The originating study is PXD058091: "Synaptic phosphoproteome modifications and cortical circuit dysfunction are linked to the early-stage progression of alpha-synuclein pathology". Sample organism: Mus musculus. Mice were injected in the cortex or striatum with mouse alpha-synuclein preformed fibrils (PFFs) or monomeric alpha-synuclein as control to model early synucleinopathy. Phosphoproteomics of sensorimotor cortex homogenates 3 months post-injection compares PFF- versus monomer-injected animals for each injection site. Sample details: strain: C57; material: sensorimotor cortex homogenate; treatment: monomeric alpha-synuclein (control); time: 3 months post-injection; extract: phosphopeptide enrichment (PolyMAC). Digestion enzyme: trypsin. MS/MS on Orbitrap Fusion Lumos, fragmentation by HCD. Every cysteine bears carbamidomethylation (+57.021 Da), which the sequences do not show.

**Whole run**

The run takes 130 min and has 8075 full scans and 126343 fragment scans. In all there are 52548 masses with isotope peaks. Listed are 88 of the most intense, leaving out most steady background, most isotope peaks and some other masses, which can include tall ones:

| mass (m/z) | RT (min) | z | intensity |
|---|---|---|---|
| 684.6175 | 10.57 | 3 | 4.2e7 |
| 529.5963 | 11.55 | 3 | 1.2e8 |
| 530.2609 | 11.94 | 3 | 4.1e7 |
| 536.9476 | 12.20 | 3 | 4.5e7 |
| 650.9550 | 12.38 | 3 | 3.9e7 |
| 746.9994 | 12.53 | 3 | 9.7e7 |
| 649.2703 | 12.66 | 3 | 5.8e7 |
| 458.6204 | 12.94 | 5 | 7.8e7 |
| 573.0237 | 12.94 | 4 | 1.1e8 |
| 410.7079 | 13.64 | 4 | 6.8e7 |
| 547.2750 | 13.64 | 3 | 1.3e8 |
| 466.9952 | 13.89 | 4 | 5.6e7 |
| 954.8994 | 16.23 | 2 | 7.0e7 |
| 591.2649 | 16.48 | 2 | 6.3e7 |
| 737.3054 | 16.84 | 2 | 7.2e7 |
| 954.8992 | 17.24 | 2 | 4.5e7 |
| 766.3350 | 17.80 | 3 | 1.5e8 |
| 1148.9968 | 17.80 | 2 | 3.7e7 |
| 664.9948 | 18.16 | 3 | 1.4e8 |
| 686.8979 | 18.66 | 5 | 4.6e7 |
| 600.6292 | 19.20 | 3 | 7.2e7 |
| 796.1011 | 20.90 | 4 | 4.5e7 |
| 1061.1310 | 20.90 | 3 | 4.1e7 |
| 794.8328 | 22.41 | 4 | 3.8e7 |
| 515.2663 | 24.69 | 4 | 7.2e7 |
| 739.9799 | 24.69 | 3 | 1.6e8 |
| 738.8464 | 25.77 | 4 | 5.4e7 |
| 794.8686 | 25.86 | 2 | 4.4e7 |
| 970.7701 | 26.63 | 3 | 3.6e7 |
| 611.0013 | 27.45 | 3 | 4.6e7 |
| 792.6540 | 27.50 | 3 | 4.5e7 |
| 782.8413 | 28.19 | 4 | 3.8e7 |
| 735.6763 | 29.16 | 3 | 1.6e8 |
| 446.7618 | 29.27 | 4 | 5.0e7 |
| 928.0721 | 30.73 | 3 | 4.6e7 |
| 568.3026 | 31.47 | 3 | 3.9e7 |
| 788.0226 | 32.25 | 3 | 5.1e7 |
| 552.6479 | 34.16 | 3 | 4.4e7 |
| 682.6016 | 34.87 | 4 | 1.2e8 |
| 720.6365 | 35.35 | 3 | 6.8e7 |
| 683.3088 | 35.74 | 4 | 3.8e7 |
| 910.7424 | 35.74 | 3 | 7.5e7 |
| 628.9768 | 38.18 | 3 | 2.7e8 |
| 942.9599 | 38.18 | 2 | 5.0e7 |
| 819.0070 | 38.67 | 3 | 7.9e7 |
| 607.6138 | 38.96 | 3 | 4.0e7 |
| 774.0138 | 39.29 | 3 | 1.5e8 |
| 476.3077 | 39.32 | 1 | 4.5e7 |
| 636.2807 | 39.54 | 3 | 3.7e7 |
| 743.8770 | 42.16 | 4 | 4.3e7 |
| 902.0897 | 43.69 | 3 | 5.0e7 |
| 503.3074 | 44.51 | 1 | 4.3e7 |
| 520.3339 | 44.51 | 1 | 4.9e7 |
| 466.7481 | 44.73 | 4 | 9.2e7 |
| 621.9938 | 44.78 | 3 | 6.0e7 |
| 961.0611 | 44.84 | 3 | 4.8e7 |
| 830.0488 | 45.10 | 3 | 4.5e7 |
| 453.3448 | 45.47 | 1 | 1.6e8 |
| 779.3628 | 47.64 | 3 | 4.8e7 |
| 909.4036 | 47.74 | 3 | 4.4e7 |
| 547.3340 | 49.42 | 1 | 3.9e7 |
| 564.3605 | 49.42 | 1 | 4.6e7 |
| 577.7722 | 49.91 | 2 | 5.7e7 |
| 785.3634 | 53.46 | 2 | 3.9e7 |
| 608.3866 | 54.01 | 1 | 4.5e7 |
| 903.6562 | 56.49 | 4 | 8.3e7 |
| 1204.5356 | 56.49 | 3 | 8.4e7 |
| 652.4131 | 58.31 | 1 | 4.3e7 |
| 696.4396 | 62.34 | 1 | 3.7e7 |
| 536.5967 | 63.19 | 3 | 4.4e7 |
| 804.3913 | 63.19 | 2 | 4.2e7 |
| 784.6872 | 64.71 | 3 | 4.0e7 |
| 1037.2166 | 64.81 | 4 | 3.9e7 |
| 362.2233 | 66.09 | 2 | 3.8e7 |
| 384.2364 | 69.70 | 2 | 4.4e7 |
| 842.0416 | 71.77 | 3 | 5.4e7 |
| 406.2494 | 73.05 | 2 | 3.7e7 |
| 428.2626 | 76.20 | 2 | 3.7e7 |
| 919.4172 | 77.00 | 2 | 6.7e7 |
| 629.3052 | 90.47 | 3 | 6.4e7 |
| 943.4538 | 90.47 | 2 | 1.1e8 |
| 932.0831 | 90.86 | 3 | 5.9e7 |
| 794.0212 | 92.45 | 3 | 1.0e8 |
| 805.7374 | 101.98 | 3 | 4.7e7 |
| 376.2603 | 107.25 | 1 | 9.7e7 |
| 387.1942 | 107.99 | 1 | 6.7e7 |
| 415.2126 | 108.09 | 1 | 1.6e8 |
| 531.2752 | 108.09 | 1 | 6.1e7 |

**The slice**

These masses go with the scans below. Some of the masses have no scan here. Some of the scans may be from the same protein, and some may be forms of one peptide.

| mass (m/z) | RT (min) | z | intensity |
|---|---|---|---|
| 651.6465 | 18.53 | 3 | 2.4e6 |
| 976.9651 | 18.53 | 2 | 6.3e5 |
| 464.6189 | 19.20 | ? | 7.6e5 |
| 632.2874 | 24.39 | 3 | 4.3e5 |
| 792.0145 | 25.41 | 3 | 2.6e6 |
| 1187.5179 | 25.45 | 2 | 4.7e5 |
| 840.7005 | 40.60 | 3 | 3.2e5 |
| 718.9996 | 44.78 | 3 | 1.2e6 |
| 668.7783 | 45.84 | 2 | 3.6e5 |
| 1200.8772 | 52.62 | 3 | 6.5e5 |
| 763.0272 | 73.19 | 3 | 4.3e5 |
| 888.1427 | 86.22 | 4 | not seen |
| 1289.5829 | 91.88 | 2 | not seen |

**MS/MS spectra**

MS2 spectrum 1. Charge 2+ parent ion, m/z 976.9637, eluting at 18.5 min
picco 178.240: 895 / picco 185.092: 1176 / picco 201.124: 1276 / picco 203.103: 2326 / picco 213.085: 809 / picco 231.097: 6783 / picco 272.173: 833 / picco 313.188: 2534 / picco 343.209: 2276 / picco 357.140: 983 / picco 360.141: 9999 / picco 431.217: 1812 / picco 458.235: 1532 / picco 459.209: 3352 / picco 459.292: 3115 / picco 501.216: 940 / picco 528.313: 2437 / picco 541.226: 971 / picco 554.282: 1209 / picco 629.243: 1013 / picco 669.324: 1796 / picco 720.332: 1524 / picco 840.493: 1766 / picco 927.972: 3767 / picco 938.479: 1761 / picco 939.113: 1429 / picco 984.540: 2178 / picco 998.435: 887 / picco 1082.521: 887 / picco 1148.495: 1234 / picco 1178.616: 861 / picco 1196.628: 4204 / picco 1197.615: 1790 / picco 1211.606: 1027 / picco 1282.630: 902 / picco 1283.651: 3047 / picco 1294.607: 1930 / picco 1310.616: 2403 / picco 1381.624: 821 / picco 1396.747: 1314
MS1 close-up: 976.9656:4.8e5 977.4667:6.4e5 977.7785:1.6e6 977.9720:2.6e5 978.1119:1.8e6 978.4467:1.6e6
Sequences that fit:
1. TEEVLSPDGSPSKS(ph)PSKK | 0.95
Source protein: Gamma-adducin (Add3, Q9QYB5)
Identified fragments:
y4	459.292
y8	938.479
y10	1082.521
y12	1294.607
y13	1381.624
b2	231.097
b3	360.141
b4	459.209
y5-H3PO4	528.313
y8-H3PO4	840.493
y10-H3PO4	984.540
y12-H3PO4	1196.628
y13-H3PO4	1283.651
y14-H3PO4	1396.747
b2-H2O	213.085
b5-H2O	554.282
b13-NH3	1310.616
a2	203.103
a4	431.217
parent-H3PO4++	927.972
int(SP)	185.092
int(LS)	201.124
int(PSK)	313.188
int(SPDG)	357.140
int(PDGSPS)	541.226

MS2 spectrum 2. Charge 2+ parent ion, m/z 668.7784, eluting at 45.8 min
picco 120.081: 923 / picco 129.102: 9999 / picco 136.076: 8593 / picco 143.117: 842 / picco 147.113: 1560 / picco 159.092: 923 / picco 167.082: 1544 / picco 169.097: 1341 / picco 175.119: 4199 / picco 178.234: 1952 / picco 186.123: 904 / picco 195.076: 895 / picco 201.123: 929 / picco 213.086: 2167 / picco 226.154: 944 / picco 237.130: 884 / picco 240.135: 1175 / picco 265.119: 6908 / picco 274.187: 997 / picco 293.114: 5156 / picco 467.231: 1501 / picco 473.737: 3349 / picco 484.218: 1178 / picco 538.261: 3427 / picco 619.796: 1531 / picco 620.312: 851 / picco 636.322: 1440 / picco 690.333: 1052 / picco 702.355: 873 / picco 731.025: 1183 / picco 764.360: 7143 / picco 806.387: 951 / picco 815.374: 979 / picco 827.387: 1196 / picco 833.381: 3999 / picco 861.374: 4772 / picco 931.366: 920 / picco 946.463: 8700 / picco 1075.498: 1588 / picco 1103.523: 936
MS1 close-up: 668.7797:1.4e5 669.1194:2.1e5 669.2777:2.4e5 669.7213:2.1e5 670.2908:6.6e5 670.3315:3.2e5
Sequences that fit:
1. YEIS(ph)PEAYER | 0.99
Source protein: Tubulin-folding cofactor B (Tbcb, Q9D1E6)
Identified fragments:
y1	175.119
y3	467.231
y4	538.261
y6	764.360
y7	931.366
b2	293.114
y7-H3PO4	833.381
y8-H3PO4	946.463
y8-H3PO4++	473.737
y9-H3PO4	1075.498
a2	265.119
parent-H3PO4++	619.796
Imm-Y	136.076

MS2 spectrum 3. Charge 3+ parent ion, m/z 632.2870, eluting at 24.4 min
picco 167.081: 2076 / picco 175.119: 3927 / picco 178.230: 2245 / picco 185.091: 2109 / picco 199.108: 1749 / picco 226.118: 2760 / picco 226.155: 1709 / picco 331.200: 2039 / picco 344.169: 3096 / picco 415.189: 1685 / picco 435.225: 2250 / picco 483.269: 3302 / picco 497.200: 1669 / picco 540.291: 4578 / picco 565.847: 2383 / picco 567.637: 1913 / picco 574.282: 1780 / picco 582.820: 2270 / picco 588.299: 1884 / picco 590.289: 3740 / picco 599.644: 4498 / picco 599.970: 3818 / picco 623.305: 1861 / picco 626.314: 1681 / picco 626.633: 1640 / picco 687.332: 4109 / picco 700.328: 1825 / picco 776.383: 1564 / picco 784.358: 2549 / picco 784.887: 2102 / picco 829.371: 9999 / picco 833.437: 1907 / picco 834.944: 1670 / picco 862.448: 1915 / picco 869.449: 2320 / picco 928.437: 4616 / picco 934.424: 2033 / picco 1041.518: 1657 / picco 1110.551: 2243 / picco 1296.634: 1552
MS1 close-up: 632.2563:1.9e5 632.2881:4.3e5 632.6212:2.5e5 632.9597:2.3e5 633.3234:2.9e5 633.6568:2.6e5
Sequences that fit:
1. SPERTEEVLS(ph)PDGSPSK | 0.99
Source protein: Gamma-adducin (Add3, Q9QYB5)
Identified fragments:
y3	331.200
y6	590.289
y7	687.332
y7++	344.169
b2	185.091
b6	700.328
b7	829.371
b7++	415.189
b8	928.437
b9	1041.518
y9-H3PO4	869.449
y9-H3PO4++	435.225
b2-H2O	167.081
b10-H3PO4	1110.551

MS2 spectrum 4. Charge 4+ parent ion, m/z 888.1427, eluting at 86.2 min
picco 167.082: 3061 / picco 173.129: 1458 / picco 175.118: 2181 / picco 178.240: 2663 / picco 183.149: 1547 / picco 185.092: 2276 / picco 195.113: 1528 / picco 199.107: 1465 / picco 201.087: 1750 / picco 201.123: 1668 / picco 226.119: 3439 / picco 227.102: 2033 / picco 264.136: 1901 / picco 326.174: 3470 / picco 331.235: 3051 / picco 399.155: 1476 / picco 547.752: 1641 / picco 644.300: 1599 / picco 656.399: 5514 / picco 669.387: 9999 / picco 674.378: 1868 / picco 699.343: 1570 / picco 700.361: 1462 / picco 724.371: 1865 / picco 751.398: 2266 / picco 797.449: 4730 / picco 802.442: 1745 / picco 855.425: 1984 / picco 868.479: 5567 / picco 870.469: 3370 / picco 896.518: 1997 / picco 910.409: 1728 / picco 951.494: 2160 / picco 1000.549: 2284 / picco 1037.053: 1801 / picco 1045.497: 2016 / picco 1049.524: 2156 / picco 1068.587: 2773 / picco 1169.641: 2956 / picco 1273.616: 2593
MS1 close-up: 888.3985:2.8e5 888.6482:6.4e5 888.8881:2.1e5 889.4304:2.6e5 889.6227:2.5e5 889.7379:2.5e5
Sequences that fit:
1. LSEEGQEDS(ph)GPEDPPS(ph)PPTGTLTTAVQPFHLR | 0.75
2. LS(ph)EEGQEDSGPEDPPS(ph)PPTGTLTTAVQPFHLR | 0.10
The site of the modification is ambiguous.
Source protein: U5 small nuclear ribonucleoprotein TSSC4 (Tssc4, Q9JHE7)
Identified fragments (top candidate):
y1	175.118
y5	669.387
y6	797.449
y7	896.518
y9	1068.587
y10	1169.641
y16++	868.479
b2	201.123
b6	644.300
a2	173.129

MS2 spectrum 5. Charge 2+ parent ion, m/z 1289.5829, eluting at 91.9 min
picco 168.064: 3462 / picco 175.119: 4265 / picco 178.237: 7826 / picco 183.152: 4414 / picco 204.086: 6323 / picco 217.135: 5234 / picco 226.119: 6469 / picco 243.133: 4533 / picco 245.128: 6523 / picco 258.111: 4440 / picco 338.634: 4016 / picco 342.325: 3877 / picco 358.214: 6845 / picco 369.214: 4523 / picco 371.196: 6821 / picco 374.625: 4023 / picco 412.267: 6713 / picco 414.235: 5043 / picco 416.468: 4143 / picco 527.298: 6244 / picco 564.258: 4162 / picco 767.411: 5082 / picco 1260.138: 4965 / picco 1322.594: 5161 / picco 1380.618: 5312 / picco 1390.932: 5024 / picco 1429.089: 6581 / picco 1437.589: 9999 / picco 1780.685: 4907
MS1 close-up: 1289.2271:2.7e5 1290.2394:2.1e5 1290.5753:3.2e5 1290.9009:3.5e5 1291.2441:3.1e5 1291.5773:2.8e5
Sequences that fit: not identified

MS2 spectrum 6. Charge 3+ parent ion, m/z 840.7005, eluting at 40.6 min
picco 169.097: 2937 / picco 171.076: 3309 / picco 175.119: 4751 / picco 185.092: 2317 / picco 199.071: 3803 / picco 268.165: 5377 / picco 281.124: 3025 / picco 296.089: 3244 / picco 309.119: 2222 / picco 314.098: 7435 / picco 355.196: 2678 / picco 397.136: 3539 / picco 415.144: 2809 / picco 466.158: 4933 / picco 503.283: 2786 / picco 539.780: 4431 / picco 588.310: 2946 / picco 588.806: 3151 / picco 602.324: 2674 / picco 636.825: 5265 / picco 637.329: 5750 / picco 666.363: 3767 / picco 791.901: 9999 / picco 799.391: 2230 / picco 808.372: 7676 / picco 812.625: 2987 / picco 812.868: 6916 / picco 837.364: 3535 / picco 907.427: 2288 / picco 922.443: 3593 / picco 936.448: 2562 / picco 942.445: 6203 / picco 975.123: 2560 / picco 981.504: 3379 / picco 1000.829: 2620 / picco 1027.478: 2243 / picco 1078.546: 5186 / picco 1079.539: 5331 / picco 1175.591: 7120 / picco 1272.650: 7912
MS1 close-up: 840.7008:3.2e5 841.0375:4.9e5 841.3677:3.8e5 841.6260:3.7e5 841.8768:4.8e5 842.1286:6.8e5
Sequences that fit:
1. (ac)-SS(ph)DTS(ph)PAVVTTPPPPSMPHKER | 0.35
2. (ac)-S(ph)SDTS(ph)PAVVTTPPPPSMPHKER | 0.30
3. (ac)-S(ph)SDTSPAVVTT(ph)PPPPSMPHKER | 0.05
The site of the modification is ambiguous.
Source protein: Gamma-adducin (Add3, Q9QYB5), if the peptide is right
Identified fragments (top candidate):
y1	175.119
y5	666.363
y8	981.504
y9	1078.546
y9++	539.780
y10	1175.591
y10++	588.310
y11	1272.650
y11++	636.825
b2-H3PO4	199.071
b3-H3PO4	314.098
b4-H3PO4	415.144
int(PAV)	268.165
y10++ M+1	588.806
y11++ M+1	637.329

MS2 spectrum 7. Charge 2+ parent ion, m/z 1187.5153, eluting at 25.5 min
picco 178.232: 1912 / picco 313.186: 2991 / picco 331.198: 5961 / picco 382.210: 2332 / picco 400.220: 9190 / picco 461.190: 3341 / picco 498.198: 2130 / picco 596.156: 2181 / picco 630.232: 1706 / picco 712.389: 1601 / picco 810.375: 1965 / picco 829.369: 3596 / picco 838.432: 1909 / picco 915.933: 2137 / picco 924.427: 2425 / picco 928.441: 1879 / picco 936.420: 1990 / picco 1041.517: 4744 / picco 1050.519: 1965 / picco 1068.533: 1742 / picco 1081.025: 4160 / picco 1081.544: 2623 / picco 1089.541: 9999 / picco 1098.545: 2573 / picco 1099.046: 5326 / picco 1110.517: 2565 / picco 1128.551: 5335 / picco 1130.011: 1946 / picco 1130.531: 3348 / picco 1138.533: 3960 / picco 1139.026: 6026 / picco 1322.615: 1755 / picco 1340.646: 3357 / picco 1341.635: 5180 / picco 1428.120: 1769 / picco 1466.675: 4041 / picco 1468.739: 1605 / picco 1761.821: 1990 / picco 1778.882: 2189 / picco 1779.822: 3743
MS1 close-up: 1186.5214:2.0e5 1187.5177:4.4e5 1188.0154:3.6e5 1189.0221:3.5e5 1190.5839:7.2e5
Relative to scan 3, the neutral mass is about 479.18 Da heavier. Shared peaks include that scan's b7, b8, b9 and y3.
Sequences that fit:
1. SPERTEEVLSPDGS(ph)PSKS(ph)PSK | 0.85
Source protein: Gamma-adducin (Add3, Q9QYB5)
Identified fragments:
y3	331.198
y4	498.198
y7	810.375
b7	829.369
b8	928.441
b9	1041.517
b10	1128.551
b12	1340.646
y3-H2O	313.186
y4-H3PO4	400.220
y7-H3PO4	712.389
y9-H3PO4	936.420
b12-H2O	1322.615
b14-H3PO4	1466.675
b17-H3PO4	1778.882
parent-H3PO4++	1138.533
parent-H3PO4++ M+1	1139.026

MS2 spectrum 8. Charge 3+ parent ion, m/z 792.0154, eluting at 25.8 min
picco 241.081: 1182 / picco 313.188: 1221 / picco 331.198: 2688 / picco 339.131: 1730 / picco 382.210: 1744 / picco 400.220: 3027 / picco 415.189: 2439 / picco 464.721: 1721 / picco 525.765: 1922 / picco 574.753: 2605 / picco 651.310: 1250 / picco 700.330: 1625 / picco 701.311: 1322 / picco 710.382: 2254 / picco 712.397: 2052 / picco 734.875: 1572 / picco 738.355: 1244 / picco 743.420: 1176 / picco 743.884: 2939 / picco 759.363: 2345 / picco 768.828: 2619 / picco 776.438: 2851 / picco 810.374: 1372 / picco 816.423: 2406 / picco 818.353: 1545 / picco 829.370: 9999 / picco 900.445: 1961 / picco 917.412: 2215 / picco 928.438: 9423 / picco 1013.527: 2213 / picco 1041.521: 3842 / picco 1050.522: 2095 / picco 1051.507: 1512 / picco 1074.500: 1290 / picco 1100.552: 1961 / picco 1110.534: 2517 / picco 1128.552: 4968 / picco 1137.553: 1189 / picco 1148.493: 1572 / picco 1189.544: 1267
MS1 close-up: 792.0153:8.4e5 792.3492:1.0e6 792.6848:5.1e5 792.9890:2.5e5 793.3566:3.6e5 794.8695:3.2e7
Same neutral mass as scan 7, at another charge and at about the same time. Shared peaks include that scan's b7, b8, b9, b10, y3 and y7.
Sequences that fit:
1. SPERTEEVLSPDGS(ph)PSKS(ph)PSK | 0.80
2. SPERTEEVLSPDGS(ph)PSKSPS(ph)K | 0.05
The site of the modification is ambiguous.
Source protein: Gamma-adducin (Add3, Q9QYB5)
Identified fragments (top candidate):
y3	331.198
y7	810.374
b6	700.330
b7	829.370
b7++	415.189
b8	928.438
b8++	464.721
b9	1041.521
b10	1128.552
y3-H2O	313.188
y4-H3PO4	400.220
y7-H3PO4	712.397
y11-H3PO4	1148.493
y11-H3PO4++	574.753
b10-H2O	1110.534
a8	900.445
a9	1013.527
a10	1100.552

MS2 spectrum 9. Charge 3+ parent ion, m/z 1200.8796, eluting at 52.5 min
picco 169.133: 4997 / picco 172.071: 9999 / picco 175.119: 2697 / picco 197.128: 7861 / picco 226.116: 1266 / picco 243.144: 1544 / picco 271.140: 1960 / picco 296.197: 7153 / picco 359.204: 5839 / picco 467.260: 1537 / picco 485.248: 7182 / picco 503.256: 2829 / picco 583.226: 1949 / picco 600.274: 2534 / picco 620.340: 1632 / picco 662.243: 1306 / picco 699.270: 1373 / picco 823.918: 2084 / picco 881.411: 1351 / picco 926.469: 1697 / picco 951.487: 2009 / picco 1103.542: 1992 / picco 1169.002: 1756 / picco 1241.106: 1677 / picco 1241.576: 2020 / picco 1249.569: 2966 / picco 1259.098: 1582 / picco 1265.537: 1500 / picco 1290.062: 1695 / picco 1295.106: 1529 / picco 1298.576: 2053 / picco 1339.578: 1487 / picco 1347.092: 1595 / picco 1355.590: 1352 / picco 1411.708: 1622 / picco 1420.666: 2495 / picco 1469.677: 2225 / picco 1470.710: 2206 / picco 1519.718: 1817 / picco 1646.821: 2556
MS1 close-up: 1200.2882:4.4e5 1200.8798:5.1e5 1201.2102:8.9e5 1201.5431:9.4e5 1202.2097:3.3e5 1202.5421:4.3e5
Sequences that fit:
1. GNVPVVLNNPYSENEQSPASGKQS(ph)PTKNGS(ph)PSR via the M+1 peak | 0.20
2. GNVPVVLNNPYSENEQS(ph)PASGKQSPTKNGS(ph)PSR via the M+1 peak | 0.10
3. GNVPVVLNNPYSENEQS(ph)PASGKQS(ph)PTKNGSPSR via the M+1 peak | 0.10
4. GNVPVVLNNPYSENEQSPASGKQSPT(ph)KNGS(ph)PSR via the M+1 peak | 0.05
The site of the modification is ambiguous.
Source protein: Nitric oxide synthase 1 (Nos1, Q9Z0J4), if the peptide is right
Identified fragments (top candidate):
y1	175.119
y3	359.204
y5	583.226
b2	172.071
b3	271.140
b5	467.260
y5-H3PO4	485.248
y23-H3PO4++	1249.569
a3	243.144
int(VPV)	296.197

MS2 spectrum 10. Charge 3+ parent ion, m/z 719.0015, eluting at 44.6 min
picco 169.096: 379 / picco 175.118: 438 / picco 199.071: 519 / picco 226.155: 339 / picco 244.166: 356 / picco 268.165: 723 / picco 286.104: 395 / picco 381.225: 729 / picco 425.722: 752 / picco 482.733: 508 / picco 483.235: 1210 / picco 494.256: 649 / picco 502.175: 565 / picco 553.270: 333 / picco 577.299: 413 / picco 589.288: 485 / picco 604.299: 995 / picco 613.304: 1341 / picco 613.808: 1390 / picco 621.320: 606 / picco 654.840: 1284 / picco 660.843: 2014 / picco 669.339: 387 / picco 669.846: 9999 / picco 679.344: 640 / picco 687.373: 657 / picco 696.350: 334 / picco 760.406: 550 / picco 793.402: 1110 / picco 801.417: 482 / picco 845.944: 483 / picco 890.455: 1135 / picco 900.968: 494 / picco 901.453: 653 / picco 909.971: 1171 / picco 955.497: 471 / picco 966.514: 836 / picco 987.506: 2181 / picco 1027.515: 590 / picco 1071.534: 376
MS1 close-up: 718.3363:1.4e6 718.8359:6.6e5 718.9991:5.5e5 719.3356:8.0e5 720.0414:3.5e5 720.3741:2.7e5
Sequences that fit:
1. (ac)-SSDTS(ph)PAVVTTPPPPSMPHK | 0.35
2. (ac)-SSDTSPAVVTT(ph)PPPPSMPHK | 0.15
3. (ac)-S(ph)SDTSPAVVTTPPPPSMPHK | 0.15
4. (ac)-SS(ph)DTSPAVVTTPPPPSMPHK | 0.10
The site of the modification is ambiguous.
Source protein: Gamma-adducin (Add3, Q9QYB5), if the peptide is right
Identified fragments (top candidate):
y3	381.225
y6	696.350
y7	793.402
y8	890.455
y9	987.506
y9++	494.256
y10-NH3	1071.534
b2-H2O	199.071
b5-H3PO4	502.175

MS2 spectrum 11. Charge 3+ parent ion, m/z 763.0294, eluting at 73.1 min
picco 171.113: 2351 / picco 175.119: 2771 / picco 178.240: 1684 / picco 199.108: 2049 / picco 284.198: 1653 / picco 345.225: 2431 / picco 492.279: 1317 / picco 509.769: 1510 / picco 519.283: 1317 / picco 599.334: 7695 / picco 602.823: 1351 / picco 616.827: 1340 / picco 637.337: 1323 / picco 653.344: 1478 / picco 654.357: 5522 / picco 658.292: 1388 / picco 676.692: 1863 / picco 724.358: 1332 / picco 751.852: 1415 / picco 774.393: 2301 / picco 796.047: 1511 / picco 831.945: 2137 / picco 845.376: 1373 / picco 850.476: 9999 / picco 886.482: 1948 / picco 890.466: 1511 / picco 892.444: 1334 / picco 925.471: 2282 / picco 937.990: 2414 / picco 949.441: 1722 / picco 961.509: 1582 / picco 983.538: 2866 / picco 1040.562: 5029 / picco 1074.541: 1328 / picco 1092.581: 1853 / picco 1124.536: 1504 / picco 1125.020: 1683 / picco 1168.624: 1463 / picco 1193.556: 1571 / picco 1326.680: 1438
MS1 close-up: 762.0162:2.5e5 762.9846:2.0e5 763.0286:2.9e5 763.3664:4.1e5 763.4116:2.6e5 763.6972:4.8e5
Sequences that fit:
1. GSTS(ph)PDLLMHQGPPDTAEIIK | 0.70
2. GS(ph)TSPDLLMHQGPPDTAEIIK | 0.10
3. GST(ph)SPDLLMHQGPPDTAEIIK | 0.05
The site of the modification is ambiguous.
Source protein: Alpha-ketoglutarate dehydrogenase component 4 (Kgd4, Q9CQX8)
Identified fragments (top candidate):
y8	886.482
y9	983.538
y9++	492.279
y10	1040.562
y11	1168.624
y12++	653.344
y15++	831.945
y17++	937.990

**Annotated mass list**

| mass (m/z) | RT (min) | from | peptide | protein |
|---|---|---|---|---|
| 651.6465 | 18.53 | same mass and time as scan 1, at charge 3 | TEEVLSPDGSPSKS(ph)PSKK | Add3 |
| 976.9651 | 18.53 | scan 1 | TEEVLSPDGSPSKS(ph)PSKK | Add3 |
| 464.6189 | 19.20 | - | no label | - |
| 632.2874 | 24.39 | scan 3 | SPERTEEVLS(ph)PDGSPSK | Add3 |
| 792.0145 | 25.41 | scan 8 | SPERTEEVLSPDGS(ph)PSKS(ph)PSK (site uncertain) | Add3 |
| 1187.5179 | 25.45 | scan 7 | SPERTEEVLSPDGS(ph)PSKS(ph)PSK | Add3 |
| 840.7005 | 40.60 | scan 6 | (ac)-SS(ph)DTS(ph)PAVVTTPPPPSMPHKER (only a guess) | Add3, if the peptide is right |
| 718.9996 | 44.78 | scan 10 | (ac)-SSDTS(ph)PAVVTTPPPPSMPHK (only a guess) | Add3, if the peptide is right |
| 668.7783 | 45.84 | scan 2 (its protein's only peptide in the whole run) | YEIS(ph)PEAYER | Tbcb (rests on one peptide) |
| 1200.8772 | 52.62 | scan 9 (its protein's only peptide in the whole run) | GNVPVVLNNPYSENEQSPASGKQS(ph)PTKNGS(ph)PSR via the M+1 peak (only a guess) | Nos1, if the peptide is right (rests on one peptide) |
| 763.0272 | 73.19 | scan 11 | GSTS(ph)PDLLMHQGPPDTAEIIK (site uncertain) | Kgd4 |
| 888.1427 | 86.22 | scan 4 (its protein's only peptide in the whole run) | LSEEGQEDS(ph)GPEDPPS(ph)PPTGTLTTAVQPFHLR (site uncertain) | Tssc4 (rests on one peptide) |
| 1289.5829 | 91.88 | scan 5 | no label | - |

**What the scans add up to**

- Scans 1, 3, 7 and 8: 3 peptides of Gamma-adducin (Add3, Q9QYB5). These scans cover residues 664-685 of its 706 residues. Scans 6 and 10 may belong here too.